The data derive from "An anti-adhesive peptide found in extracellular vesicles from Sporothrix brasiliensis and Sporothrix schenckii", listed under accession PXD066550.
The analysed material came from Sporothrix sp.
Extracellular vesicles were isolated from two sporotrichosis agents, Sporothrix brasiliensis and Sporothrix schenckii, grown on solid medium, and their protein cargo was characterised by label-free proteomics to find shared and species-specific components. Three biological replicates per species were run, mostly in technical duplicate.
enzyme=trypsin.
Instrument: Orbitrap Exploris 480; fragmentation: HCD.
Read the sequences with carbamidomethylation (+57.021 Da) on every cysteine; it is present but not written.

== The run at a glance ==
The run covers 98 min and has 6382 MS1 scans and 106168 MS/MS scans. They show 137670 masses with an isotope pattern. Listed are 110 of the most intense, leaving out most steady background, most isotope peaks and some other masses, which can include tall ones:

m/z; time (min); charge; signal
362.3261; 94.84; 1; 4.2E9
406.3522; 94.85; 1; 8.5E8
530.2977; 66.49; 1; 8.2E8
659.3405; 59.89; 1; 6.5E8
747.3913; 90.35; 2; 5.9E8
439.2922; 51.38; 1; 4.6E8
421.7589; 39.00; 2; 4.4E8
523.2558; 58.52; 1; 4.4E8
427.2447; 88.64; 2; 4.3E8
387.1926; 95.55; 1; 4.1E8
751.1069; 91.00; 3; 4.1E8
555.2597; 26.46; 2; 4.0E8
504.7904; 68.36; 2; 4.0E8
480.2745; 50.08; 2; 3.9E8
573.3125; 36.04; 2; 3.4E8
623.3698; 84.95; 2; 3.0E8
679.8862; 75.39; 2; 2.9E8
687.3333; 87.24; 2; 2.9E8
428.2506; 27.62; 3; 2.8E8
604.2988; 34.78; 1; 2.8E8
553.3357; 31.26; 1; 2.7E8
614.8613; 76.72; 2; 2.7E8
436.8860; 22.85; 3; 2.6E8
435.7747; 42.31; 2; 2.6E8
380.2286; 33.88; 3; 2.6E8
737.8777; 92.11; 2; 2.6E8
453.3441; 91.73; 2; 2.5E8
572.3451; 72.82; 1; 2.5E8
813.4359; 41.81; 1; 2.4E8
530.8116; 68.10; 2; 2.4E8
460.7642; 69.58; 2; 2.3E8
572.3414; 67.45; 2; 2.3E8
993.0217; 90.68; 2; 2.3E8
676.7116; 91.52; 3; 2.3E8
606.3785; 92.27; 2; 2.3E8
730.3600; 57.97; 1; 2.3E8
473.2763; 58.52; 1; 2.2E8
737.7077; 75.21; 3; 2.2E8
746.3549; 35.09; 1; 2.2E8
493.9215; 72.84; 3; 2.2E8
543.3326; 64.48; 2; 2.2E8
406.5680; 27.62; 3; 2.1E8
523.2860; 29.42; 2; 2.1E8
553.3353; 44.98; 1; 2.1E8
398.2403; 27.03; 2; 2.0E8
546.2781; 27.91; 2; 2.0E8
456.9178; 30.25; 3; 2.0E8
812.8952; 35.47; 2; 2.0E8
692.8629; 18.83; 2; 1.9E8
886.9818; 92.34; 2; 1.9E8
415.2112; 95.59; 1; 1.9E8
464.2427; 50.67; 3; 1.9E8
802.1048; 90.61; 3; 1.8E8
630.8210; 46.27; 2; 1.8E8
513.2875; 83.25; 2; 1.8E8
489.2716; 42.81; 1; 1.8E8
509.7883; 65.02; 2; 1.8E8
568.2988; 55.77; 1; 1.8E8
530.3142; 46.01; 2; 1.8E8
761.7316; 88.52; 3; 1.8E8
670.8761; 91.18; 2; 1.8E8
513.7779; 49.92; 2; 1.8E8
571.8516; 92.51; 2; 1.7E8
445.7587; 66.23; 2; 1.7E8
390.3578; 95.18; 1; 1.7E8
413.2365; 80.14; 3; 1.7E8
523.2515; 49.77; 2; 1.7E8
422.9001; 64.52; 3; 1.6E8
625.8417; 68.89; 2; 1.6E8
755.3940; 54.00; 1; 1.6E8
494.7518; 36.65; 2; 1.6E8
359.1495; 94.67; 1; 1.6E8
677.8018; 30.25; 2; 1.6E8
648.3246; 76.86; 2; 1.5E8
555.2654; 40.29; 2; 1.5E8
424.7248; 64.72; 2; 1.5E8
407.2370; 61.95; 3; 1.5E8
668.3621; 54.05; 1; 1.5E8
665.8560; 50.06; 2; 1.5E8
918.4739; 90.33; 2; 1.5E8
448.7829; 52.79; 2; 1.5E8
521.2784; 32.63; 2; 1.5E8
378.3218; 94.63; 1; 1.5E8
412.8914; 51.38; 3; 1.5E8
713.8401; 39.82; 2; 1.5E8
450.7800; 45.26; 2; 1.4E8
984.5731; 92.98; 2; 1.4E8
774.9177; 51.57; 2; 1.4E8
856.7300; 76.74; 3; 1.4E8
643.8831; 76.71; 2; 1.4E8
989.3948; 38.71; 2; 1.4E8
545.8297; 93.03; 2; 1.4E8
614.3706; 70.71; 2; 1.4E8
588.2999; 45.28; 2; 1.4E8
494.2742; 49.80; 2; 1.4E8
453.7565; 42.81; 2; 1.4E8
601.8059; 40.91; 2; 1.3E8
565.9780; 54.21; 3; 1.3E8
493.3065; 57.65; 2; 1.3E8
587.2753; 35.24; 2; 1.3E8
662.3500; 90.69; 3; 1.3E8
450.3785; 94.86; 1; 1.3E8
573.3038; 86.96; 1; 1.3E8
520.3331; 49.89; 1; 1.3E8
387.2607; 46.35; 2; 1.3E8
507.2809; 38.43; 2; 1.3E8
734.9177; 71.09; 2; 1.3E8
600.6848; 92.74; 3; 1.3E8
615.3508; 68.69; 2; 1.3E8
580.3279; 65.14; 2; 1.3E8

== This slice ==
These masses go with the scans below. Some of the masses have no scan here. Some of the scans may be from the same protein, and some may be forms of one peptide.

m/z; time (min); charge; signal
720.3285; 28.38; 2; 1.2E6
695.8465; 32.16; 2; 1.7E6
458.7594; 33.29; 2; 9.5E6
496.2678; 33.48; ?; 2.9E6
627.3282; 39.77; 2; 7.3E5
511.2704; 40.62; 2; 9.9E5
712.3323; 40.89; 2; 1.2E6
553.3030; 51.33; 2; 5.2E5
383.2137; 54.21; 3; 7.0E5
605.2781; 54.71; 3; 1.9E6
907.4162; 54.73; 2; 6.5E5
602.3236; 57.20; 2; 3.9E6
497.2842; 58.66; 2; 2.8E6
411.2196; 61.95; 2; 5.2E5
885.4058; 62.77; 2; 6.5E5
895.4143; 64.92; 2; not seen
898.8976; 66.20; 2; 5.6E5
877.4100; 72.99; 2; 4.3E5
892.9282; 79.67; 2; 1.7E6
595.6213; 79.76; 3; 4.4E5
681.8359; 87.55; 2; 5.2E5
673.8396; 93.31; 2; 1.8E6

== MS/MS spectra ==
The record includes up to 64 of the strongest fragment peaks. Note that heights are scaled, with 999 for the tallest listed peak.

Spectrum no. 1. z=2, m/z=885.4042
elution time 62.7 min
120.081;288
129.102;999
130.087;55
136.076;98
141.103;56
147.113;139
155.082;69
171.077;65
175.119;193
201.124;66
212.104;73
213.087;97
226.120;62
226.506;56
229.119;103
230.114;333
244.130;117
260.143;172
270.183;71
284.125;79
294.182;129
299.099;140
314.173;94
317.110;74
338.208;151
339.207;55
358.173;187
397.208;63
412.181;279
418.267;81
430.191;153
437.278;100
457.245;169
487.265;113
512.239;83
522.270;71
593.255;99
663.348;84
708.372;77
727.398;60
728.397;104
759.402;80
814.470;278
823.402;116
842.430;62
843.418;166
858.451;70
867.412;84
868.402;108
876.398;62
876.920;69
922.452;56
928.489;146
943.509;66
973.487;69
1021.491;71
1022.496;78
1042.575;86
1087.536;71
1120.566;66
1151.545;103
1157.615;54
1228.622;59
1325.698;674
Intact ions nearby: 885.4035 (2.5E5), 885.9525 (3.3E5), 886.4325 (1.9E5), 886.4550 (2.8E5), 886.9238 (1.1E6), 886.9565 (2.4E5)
Putative peptide: IDFDQNDVDSVTVM(ox)R [almost certain, 99%]
Peak assignments:
175.12 → y1+
522.27 → y4+
708.37 → y6+
823.40 → y7+
1151.55 → y10+
229.12 → b2+
759.40 → y7-CH4SO+
1087.54 → y10-CH4SO+
358.17 → b3-H2O+
201.12 → a2+
876.40 → precursor-H2O++
120.08 → immonium F

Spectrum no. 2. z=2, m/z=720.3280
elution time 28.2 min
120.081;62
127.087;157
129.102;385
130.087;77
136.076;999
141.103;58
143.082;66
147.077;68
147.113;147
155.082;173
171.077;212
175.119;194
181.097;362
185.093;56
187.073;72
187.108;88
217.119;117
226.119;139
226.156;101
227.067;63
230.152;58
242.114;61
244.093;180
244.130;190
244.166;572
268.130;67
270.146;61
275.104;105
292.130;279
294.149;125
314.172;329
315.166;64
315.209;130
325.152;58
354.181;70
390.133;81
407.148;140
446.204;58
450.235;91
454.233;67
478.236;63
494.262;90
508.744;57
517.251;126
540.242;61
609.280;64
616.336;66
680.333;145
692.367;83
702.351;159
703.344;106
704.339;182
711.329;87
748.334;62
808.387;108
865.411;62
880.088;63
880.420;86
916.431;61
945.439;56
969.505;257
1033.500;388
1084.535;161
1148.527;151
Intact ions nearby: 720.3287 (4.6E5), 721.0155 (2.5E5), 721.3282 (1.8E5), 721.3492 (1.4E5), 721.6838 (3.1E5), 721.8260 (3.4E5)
Putative peptide: YQDPQQADSIM(ox)K [almost certain, 99%]
Peak assignments:
147.11 → y1+
294.15 → y2+
494.26 → y4+
680.33 → y6+
808.39 → y7+
1033.50 → y9+
517.25 → y9++
1148.53 → y10+
292.13 → b2+
129.10 → y1-H2O+
130.09 → y1-NH3+
230.15 → y2-CH4SO+
969.51 → y9-CH4SO+
508.74 → y9-NH3++
1084.54 → y10-CH4SO+
275.10 → b2-NH3+
390.13 → b3-NH3+
711.33 → precursor-H2O++
354.18 → int PQQ
540.24 → int PQQAD
136.08 → immonium Y

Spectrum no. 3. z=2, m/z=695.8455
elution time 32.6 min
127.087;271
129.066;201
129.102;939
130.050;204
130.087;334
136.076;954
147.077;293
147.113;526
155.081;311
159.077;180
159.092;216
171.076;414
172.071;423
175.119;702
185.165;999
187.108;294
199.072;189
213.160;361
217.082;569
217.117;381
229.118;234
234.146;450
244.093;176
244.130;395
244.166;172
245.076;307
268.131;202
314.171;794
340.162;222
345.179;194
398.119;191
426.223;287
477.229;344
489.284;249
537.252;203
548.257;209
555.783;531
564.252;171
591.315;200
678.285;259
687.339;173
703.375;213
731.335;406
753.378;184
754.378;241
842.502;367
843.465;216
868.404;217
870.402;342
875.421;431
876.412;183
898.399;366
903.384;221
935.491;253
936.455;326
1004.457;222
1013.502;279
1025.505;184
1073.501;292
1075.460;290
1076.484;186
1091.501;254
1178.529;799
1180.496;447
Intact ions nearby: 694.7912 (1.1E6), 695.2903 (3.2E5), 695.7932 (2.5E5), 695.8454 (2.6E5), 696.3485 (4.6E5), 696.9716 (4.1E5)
Putative peptide: unknown

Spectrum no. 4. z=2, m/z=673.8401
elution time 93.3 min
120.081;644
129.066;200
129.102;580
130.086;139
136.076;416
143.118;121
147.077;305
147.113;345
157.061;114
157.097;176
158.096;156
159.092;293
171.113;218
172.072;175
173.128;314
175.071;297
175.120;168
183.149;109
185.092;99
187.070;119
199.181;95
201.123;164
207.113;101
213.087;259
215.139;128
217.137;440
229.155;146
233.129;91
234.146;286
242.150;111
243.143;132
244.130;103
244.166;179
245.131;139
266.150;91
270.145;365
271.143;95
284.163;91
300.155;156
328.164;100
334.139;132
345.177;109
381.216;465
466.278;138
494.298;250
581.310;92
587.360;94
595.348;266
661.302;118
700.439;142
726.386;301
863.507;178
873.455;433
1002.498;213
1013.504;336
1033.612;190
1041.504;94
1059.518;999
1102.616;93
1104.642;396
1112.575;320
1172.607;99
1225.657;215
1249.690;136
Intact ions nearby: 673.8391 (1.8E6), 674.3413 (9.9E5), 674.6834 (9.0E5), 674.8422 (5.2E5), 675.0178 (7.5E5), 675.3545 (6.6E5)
Putative peptide: SSIGEFMTLFSK [almost certain, 99%]
Peak assignments:
147.11 → y1+
234.15 → y2+
381.22 → y3+
494.30 → y4+
595.35 → y5+
726.39 → y6+
873.46 → y7+
1002.50 → y8+
1059.52 → y9+
1172.61 → y10+
175.07 → b2+
345.18 → b4+
129.10 → y1-H2O+
130.09 → y1-NH3+
1041.50 → y9-H2O+
157.06 → b2-H2O+
270.15 → b3-H2O+
147.08 → a2+
143.12 → int IG-CO
171.11 → int IG
173.13 → int SI-CO
187.07 → int GE
201.12 → int SI
215.14 → int TL
300.16 → int IGE
334.14 → int GEF
120.08 → immonium F

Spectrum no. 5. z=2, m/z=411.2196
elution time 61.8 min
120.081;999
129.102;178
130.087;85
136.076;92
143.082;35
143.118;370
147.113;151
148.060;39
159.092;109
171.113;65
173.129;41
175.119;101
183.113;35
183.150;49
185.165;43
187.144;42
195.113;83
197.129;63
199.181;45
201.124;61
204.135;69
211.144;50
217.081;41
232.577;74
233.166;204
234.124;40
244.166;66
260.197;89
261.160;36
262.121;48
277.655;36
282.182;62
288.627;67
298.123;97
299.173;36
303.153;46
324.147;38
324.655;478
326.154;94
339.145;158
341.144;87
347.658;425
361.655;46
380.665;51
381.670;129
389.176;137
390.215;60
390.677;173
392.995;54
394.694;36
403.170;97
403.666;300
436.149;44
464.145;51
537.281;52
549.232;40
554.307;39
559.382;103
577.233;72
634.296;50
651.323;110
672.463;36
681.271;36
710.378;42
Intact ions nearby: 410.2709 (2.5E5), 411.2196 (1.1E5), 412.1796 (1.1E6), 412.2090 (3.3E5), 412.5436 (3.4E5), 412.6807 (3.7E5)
Putative peptide: GINFWGK [highly likely, 95%]
Peak assignments:
147.11 → y1+
204.14 → y2+
390.22 → y3+
537.28 → y4+
651.32 → y5+
171.11 → b2+
129.10 → y1-H2O+
130.09 → y1-NH3+
634.30 → y5-NH3+
143.12 → a2+
120.08 → immonium F
159.09 → immonium W

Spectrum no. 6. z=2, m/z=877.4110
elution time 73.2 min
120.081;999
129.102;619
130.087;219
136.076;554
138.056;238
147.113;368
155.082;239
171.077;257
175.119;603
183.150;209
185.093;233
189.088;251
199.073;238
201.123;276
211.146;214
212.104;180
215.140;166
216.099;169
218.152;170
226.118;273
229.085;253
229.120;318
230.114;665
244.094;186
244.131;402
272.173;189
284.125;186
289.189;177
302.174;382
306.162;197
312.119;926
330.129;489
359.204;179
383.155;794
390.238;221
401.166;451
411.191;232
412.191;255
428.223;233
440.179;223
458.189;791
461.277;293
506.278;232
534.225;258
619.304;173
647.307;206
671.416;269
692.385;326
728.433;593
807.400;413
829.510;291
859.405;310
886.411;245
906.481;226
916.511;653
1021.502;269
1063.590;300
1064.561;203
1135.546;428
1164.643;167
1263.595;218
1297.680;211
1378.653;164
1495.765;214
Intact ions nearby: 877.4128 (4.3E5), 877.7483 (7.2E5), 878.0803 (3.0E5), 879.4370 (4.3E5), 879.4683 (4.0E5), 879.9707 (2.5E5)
Against scan 1, the neutral mass is about 15.99 Da lighter. Shared peaks include that scan's b2+ and y1+. Moved by the same mass: that scan's y4+ to 506.28, y6+ to 692.39, y7+ to 807.40, y10+ to 1135.55.
Putative peptide: IDFDQNDVDSVTVMR [almost certain, 99%]
Peak assignments:
175.12 → y1+
306.16 → y2+
506.28 → y4+
692.39 → y6+
807.40 → y7+
906.48 → y8+
1021.50 → y9+
1135.55 → y10+
1263.60 → y11+
1378.65 → y12+
229.12 → b2+
201.12 → a2+
330.13 → int DVD
120.08 → immonium F

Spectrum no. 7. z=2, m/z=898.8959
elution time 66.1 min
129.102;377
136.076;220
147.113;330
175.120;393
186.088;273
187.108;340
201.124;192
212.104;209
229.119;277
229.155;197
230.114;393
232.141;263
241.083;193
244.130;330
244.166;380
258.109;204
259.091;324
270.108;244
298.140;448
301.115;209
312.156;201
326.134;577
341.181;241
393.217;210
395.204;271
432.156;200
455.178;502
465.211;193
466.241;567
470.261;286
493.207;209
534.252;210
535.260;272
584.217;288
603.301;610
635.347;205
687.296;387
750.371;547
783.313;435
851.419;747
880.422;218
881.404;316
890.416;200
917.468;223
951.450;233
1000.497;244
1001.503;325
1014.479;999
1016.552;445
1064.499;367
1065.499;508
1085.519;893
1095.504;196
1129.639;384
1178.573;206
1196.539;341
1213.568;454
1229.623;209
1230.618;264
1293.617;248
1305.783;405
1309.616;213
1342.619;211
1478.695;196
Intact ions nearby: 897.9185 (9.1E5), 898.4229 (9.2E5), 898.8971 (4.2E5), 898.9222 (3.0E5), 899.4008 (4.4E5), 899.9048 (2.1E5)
Putative peptide: (pyro)-QDVEEQAYTFHAYGR [almost certain, 99%]
Peak assignments:
175.12 → y1+
232.14 → y2+
395.20 → y3+
466.24 → y4+
603.30 → y5+
750.37 → y6+
851.42 → y7+
1014.48 → y8+
1085.52 → y9+
1213.57 → y10+
1342.62 → y11+
326.13 → b3+
455.18 → b4+
584.22 → b5+
783.31 → b7+
534.25 → y9-H2O++
1196.54 → y10-NH3+
298.14 → a3+
201.12 → int VE-CO
229.12 → int VE
230.11 → int EQ-CO
241.08 → int EE-H2O
258.11 → int EQ
259.09 → int EE
136.08 → immonium Y

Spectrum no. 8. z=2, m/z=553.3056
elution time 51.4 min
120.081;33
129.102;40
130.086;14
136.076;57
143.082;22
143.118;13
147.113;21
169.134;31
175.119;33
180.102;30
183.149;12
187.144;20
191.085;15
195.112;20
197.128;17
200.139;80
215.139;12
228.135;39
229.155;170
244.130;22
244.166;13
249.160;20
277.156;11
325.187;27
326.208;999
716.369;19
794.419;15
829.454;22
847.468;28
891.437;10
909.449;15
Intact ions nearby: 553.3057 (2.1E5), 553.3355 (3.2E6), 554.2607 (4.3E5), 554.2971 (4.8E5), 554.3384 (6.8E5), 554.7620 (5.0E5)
Putative peptide: YLLGVAEGQR [about even, 55%]
Peak assignments:
175.12 → y1+
716.37 → y7+
829.45 → y8+
277.16 → b2+
249.16 → a2+
136.08 → immonium Y

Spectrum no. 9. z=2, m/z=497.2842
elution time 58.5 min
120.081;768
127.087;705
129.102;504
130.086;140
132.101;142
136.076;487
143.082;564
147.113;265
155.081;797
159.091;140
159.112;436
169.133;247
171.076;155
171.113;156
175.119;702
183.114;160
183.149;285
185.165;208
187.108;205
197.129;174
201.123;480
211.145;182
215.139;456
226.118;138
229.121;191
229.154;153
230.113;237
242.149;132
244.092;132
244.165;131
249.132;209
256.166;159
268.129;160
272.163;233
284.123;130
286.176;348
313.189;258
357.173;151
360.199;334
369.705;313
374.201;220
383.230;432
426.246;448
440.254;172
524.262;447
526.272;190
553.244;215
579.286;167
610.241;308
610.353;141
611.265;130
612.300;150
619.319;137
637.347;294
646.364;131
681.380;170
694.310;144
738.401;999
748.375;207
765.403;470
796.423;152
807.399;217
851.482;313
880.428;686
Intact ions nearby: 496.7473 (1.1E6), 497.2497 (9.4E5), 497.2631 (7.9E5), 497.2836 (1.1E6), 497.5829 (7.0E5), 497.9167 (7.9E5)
Putative peptide: (carb)-VITIYDVK [highly likely, 85%]
Peak assignments:
147.11 → y1+
524.26 → y4+
637.35 → y5+
738.40 → y6+
369.71 → y6++
851.48 → y7+
426.25 → y7++
143.08 → b1+
256.17 → b2+
748.38 → b6+
129.10 → y1-H2O+
130.09 → y1-NH3+
229.15 → y2-NH3+
136.08 → immonium Y

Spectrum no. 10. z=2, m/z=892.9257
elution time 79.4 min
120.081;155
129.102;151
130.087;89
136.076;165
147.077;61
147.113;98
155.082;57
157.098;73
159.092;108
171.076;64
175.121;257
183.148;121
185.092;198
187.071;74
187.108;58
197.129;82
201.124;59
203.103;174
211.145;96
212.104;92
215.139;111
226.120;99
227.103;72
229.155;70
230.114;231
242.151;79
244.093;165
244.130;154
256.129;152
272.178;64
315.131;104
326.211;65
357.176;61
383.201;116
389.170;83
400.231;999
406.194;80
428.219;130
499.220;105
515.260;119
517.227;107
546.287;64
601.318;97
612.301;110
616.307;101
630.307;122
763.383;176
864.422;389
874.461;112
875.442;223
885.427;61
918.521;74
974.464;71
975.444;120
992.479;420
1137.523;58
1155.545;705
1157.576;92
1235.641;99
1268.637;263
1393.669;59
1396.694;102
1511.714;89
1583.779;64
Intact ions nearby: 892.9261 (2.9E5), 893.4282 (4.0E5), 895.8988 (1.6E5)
Putative peptide: TTADQLYQTFTDPQR [almost certain, 99%]
Peak assignments:
175.12 → y1+
400.23 → y3+
515.26 → y4+
616.31 → y5+
763.38 → y6+
864.42 → y7+
992.48 → y8+
1155.55 → y9+
1268.64 → y10+
1396.69 → y11+
1511.71 → y12+
203.10 → b2+
389.17 → b4+
517.23 → b5+
630.31 → b6+
383.20 → y3-NH3+
974.46 → y8-H2O+
975.44 → y8-NH3+
1137.52 → y9-H2O+
185.09 → b2-H2O+
256.13 → b3-H2O+
499.22 → b5-H2O+
612.30 → b6-H2O+
187.07 → int AD
212.10 → int QT-H2O
226.12 → int PQ
230.11 → int QT
242.15 → int QL
244.09 → int DQ
315.13 → int ADQ
357.18 → int DQL
120.08 → immonium F
136.08 → immonium Y

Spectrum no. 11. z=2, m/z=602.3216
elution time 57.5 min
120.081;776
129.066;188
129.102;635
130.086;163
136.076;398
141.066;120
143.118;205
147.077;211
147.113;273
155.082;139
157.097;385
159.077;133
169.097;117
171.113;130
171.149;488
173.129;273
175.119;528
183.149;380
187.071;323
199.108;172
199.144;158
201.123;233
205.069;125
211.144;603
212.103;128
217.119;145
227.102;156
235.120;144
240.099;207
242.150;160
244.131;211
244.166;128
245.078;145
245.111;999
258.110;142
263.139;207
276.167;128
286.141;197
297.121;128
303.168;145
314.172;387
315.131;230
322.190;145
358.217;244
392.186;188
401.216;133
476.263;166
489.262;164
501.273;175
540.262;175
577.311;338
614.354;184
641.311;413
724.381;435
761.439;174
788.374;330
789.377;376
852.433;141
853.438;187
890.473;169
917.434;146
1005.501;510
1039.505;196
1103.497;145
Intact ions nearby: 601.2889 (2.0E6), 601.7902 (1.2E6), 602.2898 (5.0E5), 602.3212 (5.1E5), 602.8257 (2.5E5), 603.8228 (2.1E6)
Putative peptide: VVDEFLAASPR [almost certain, 99%]
Peak assignments:
175.12 → y1+
501.27 → y5+
761.44 → y7+
890.47 → y8+
1005.50 → y9+
199.14 → b2+
314.17 → b3+
171.15 → a2+
120.08 → immonium F
Looks chimeric with: VGEQFTAM(ox)FR (2+, m/z 601.29): b2+ 157.10, b3+ 286.14, y2+ 322.19, y4+ 540.26, y5+ 641.31, y6+ 788.37

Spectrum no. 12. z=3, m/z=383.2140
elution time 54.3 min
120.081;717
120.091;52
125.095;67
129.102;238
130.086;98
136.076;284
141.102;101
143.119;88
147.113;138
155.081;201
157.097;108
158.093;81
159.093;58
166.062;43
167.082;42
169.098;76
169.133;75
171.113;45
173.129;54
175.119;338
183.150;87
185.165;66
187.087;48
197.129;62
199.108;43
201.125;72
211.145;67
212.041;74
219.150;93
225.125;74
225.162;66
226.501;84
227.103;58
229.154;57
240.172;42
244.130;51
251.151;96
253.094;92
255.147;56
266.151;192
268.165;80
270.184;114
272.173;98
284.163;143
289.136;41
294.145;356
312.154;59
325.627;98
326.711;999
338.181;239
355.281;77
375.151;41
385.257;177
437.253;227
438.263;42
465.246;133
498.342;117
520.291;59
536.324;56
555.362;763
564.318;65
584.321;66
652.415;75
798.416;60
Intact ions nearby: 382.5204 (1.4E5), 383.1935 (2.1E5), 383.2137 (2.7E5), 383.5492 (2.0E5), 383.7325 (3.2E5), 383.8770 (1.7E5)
Putative peptide: VLHDVFVYR [almost certain, 99%]
Peak assignments:
175.12 → y1+
338.18 → y2+
437.25 → y3+
584.32 → y4+
798.42 → y6+
465.25 → b4+
564.32 → b5+
158.09 → y1-NH3+
185.17 → a2+
536.32 → a5+
120.08 → immonium F
136.08 → immonium Y

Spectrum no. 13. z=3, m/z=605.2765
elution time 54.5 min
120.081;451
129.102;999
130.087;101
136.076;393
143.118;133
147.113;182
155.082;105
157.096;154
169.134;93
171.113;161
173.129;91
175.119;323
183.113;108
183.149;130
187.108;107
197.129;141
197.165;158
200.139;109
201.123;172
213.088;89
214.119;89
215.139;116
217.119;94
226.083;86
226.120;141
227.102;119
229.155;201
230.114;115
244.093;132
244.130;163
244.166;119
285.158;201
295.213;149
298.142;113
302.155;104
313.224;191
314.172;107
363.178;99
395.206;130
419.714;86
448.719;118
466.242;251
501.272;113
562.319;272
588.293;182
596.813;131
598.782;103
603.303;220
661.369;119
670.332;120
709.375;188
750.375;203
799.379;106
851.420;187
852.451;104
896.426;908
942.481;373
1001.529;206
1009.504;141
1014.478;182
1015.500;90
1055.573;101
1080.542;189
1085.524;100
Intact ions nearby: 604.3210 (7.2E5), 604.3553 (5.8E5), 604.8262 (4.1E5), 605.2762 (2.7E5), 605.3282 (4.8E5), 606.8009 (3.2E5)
Compared with scan 7, the neutral mass is about 17.03 Da heavier. The peaks in common include scan 7's y1+, y3+, y4+, y5+, y6+, y7+, y8+ and y9+.
Putative peptide: QDVEEQAYTFHAYGR [almost certain, 99%]
Peak assignments:
175.12 → y1+
395.21 → y3+
466.24 → y4+
603.30 → y5+
302.16 → y5++
750.38 → y6+
851.42 → y7+
1014.48 → y8+
1085.52 → y9+
244.09 → b2+
598.78 → y10-NH3++
226.08 → b2-H2O+
120.08 → immonium F
136.08 → immonium Y

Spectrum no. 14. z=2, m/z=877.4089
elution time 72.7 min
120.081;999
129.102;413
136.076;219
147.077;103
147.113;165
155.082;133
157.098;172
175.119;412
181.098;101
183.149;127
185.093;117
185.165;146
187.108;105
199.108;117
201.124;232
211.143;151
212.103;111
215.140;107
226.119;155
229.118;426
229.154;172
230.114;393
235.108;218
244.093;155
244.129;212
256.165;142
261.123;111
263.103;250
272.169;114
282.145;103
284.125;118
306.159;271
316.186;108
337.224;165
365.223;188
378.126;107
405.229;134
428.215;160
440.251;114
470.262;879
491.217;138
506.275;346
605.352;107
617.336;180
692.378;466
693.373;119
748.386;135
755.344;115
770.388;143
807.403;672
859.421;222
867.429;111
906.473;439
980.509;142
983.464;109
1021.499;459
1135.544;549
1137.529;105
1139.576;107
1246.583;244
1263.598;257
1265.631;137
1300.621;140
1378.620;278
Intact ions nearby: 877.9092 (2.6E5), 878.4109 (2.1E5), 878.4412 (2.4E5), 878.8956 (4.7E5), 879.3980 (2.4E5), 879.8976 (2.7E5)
The same precursor as scan 6. Recurring here: that scan's y2+, y4+, y6+, y7+, y8+, y9+, y10+ and y11+.
Putative peptide: IDFDQNDVDSVTVMR [almost certain, 99%]
Peak assignments:
175.12 → y1+
306.16 → y2+
405.23 → y3+
506.28 → y4+
692.38 → y6+
807.40 → y7+
906.47 → y8+
1021.50 → y9+
1135.54 → y10+
1263.60 → y11+
1378.62 → y12+
229.12 → b2+
491.22 → b4+
1246.58 → y11-NH3+
201.12 → a2+
187.11 → int SV
235.11 → int DF-CO
244.09 → int DQ
263.10 → int DF
120.08 → immonium F

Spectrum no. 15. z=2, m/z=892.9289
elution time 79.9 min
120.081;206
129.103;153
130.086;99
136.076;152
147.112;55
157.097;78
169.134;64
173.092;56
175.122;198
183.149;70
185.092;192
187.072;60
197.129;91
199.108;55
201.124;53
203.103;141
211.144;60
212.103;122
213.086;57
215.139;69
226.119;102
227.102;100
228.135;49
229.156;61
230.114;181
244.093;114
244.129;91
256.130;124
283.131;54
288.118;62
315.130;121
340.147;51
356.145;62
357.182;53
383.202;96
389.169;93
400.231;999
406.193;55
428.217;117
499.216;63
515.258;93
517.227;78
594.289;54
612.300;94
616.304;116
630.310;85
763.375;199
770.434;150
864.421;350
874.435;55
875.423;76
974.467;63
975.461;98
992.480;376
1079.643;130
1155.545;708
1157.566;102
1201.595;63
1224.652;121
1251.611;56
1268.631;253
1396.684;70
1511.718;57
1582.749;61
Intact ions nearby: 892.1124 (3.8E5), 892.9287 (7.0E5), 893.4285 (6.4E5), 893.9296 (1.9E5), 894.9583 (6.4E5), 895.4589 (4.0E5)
Same precursor as scan 10. Recurring here: that scan's y5+, y6+, y7+, y8+, y9+, y10+, y11+ and y12+.
Putative peptide: TTADQLYQTFTDPQR [almost certain, 99%]
Peak assignments:
175.12 → y1+
400.23 → y3+
515.26 → y4+
616.30 → y5+
763.38 → y6+
864.42 → y7+
992.48 → y8+
1155.55 → y9+
1268.63 → y10+
1396.68 → y11+
1511.72 → y12+
1582.75 → y13+
203.10 → b2+
389.17 → b4+
517.23 → b5+
630.31 → b6+
383.20 → y3-NH3+
974.47 → y8-H2O+
975.46 → y8-NH3+
1251.61 → y10-NH3+
185.09 → b2-H2O+
256.13 → b3-H2O+
499.22 → b5-H2O+
612.30 → b6-H2O+
173.09 → int TA
187.07 → int AD
212.10 → int QT-H2O
213.09 → int DP
226.12 → int PQ
230.11 → int QT
244.09 → int DQ
288.12 → int TAD
315.13 → int ADQ
428.22 → int ADQL
120.08 → immonium F
136.08 → immonium Y

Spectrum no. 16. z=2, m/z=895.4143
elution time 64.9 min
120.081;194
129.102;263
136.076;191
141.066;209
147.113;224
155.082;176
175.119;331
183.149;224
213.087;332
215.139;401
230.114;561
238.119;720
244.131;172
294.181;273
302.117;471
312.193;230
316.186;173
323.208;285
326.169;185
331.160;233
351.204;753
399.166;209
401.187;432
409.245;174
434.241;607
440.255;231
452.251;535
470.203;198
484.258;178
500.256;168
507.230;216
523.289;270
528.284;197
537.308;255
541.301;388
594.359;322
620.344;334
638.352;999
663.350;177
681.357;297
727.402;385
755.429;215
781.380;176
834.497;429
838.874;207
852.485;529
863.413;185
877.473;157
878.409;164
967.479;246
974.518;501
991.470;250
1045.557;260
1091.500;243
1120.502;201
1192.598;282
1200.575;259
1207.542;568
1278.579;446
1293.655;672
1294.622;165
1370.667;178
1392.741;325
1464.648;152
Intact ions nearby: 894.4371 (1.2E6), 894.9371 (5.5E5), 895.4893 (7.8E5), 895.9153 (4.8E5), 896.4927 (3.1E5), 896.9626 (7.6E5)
Putative peptide: LPDWASEQQEVTCAR [highly likely, 90%]
Peak assignments:
175.12 → y1+
507.23 → y4+
863.41 → y7+
991.47 → y8+
1120.50 → y9+
1207.54 → y10+
1278.58 → y11+
1464.65 → y12+
838.87 → y14++
326.17 → b3+
183.15 → a2+

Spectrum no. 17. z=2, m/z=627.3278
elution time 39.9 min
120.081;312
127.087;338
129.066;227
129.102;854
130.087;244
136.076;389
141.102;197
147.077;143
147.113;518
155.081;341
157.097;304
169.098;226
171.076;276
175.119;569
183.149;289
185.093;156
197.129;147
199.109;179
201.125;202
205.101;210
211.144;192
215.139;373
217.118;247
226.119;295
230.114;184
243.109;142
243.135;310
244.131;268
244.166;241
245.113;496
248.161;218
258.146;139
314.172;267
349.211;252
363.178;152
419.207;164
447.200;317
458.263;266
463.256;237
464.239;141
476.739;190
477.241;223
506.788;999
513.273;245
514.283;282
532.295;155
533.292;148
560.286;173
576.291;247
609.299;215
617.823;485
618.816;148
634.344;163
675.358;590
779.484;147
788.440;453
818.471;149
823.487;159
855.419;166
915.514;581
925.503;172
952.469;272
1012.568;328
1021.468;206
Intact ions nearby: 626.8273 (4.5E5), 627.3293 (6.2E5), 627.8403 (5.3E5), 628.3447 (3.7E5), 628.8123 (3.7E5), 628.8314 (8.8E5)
Putative peptide: EPTHIVQSWR with an M+1 precursor [almost certain, 99%]
Peak assignments:
175.12 → y1+
576.29 → y4+
675.36 → y5+
788.44 → y6+
925.50 → y7+
463.26 → y7++
447.20 → b4-H2O+
560.29 → b5-H2O+
199.11 → a2+
617.82 → precursor-H2O++

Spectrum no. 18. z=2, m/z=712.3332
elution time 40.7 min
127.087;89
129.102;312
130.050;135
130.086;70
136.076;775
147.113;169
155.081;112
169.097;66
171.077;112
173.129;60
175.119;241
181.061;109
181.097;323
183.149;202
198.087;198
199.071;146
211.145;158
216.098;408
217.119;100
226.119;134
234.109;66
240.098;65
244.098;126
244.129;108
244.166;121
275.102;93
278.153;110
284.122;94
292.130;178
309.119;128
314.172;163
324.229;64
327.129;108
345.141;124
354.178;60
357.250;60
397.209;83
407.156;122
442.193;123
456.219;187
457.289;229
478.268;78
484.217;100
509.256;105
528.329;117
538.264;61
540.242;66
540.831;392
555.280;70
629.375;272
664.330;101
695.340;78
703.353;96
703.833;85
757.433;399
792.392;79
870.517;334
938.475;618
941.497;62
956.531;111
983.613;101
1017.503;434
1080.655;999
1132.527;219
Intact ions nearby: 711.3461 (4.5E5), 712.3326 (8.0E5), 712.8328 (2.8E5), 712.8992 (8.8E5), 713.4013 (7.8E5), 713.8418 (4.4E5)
Against scan 2, the neutral mass is about 15.99 Da lighter. The peaks in common include that scan's b2+ and y1+. Moved by the same mass: that scan's y2+ to 278.15, y4+ to 478.27, y6+ to 664.33, y7+ to 792.39, y9+ to 1017.50.
Putative peptide: YQDPQQADSIMK [almost certain, 99%]
Peak assignments:
147.11 → y1+
278.15 → y2+
478.27 → y4+
664.33 → y6+
792.39 → y7+
1017.50 → y9+
509.26 → y9++
1132.53 → y10+
292.13 → b2+
407.16 → b3+
129.10 → y1-H2O+
130.09 → y1-NH3+
275.10 → b2-NH3+
354.18 → int PQQ
540.24 → int PQQAD
136.08 → immonium Y

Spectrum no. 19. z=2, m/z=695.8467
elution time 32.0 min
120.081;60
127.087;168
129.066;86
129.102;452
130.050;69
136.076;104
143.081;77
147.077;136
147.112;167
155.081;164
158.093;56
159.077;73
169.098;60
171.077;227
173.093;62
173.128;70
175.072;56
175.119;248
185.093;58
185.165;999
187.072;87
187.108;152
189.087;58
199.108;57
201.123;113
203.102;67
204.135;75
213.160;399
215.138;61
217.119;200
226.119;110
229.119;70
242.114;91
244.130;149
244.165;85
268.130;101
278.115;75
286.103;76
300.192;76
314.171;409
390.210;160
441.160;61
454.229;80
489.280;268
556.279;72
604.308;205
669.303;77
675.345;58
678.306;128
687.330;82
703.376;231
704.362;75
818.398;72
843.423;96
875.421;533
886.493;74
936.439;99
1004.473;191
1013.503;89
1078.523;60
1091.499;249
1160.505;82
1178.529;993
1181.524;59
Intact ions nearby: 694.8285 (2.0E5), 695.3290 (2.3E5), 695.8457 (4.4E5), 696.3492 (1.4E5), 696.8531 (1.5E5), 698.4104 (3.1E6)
Putative peptide: unassigned

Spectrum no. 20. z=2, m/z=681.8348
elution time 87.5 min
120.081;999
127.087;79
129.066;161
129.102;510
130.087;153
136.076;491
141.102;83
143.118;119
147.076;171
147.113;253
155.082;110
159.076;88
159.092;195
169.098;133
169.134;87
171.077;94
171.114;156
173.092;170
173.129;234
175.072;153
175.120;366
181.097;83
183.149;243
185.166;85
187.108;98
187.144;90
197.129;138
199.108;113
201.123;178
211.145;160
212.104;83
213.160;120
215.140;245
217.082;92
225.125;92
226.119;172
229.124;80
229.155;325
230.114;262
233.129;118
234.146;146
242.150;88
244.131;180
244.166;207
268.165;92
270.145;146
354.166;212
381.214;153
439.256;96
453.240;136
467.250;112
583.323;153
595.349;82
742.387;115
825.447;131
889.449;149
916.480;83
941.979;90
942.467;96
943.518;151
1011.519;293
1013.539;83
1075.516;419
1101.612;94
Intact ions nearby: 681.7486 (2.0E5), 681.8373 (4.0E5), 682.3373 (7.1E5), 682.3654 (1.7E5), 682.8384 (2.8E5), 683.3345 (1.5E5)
Relative to scan 4, the neutral mass is about 15.99 Da heavier. The peaks in common include scan 4's b2+, y1+, y2+, y3+ and y5+. Shifted by that mass: that scan's y6+ to 742.39, y7+ to 889.45, y9+ to 1075.52.
Putative peptide: SSIGEFM(ox)TLFSK [almost certain, 99%]
Peak assignments:
147.11 → y1+
234.15 → y2+
381.21 → y3+
595.35 → y5+
742.39 → y6+
889.45 → y7+
1075.52 → y9+
175.07 → b2+
129.10 → y1-H2O+
130.09 → y1-NH3+
825.45 → y7-CH4SO+
1011.52 → y9-CH4SO+
270.15 → b3-H2O+
147.08 → a2+
120.08 → immonium F

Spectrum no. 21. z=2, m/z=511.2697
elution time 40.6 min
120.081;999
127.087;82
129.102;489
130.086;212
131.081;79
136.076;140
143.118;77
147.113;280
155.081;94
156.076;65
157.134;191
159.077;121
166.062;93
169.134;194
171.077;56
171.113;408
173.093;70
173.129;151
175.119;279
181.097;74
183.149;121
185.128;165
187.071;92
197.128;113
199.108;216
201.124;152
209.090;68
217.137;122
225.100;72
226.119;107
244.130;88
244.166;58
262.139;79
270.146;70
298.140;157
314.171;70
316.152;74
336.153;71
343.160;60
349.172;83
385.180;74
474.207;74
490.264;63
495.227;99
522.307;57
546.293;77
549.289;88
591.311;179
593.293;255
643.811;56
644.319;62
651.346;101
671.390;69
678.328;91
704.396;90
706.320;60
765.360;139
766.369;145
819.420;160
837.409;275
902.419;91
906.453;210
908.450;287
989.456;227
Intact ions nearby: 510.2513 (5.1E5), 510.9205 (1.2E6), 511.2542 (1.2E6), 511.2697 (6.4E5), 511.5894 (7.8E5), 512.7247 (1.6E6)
Putative peptide: IAADEALYR [almost certain, 99%]
Peak assignments:
175.12 → y1+
522.31 → y4+
651.35 → y5+
766.37 → y6+
837.41 → y7+
908.45 → y8+
185.13 → b2+
157.13 → a2+
136.08 → immonium Y

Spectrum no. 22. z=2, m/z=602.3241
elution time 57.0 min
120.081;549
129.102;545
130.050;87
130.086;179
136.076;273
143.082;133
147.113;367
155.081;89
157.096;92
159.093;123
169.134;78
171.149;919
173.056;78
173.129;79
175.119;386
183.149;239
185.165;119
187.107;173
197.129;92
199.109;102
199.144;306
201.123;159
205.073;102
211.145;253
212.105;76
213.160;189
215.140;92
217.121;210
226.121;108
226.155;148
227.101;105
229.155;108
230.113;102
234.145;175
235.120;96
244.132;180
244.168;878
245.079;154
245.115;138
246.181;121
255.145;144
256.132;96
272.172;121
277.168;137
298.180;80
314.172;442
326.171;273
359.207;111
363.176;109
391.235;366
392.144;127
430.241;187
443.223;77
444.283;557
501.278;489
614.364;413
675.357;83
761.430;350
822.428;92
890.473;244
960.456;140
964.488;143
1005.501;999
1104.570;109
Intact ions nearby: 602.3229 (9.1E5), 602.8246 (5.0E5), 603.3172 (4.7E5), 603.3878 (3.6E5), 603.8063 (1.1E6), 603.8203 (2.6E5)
The same precursor as scan 11. Recurring here: that scan's b2+, b3+, y1+, y5+, y7+, y8+ and y9+.
Putative peptide: VVDEFLAASPR [almost certain, 99%]
Peak assignments:
175.12 → y1+
272.17 → y2+
359.21 → y3+
430.24 → y4+
501.28 → y5+
614.36 → y6+
761.43 → y7+
890.47 → y8+
1005.50 → y9+
1104.57 → y10+
199.14 → b2+
314.17 → b3+
255.15 → y2-NH3+
171.15 → a2+
143.08 → int AA
212.11 → int AAS-H2O
230.11 → int AAS
245.08 → int DE
256.13 → int ASP
392.14 → int DEF
120.08 → immonium F

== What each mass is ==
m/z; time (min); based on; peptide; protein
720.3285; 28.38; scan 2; YQDPQQADSIM(ox)K; YKT6
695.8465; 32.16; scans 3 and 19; unknown; -
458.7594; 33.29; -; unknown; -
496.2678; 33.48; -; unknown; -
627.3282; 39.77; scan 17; EPTHIVQSWR with an M+1 precursor; AHA1
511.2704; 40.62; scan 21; IAADEALYR; NAD(P)-binding domain-containing protein (A0ABP0E295)
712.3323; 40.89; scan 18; YQDPQQADSIMK; YKT6
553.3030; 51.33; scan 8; YLLGVAEGQR (uncertain); CAF17, if the peptide is right
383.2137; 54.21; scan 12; VLHDVFVYR; CAF17
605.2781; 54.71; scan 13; QDVEEQAYTFHAYGR; YKT6
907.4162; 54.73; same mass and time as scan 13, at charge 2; QDVEEQAYTFHAYGR; YKT6
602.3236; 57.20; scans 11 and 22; VVDEFLAASPR; a variant or close relative of YKT6
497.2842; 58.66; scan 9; (carb)-VITIYDVK; AHA1
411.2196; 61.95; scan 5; GINFWGK; PMT1
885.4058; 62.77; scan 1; IDFDQNDVDSVTVM(ox)R; AHA1
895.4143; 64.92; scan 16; LPDWASEQQEVTCAR; PMT1
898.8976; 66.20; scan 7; (pyro)-QDVEEQAYTFHAYGR; YKT6
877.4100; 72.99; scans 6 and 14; IDFDQNDVDSVTVMR; AHA1
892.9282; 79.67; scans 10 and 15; TTADQLYQTFTDPQR; AHA1
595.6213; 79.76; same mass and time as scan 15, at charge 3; TTADQLYQTFTDPQR; AHA1
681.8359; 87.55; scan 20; SSIGEFM(ox)TLFSK; YKT6
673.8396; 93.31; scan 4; SSIGEFMTLFSK; YKT6

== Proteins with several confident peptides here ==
- Scans 1, 6, 9, 10, 14, 15 and 17: 4 peptides of Co-chaperone (AHA1, A0ABP0CWG1, Sporothrix eucalyptigena). These scans cover residues 61-68, 204-218, 255-264 and 278-292 of its 328 residues.
- Scans 2, 4, 7, 11, 13, 18, 20 and 22: 4 peptides of Synaptobrevin homolog YKT6 (YKT6, A0ABP0DYC0, Sporothrix epigloea) or of its close relatives.
- Scans 5 and 16: 2 peptides of Dolichyl-phosphate-mannose--protein mannosyltransferase (PMT1, A0ABP0BG29, Sporothrix eucalyptigena). These scans cover residues 512-526 and 596-602 of its 991 residues.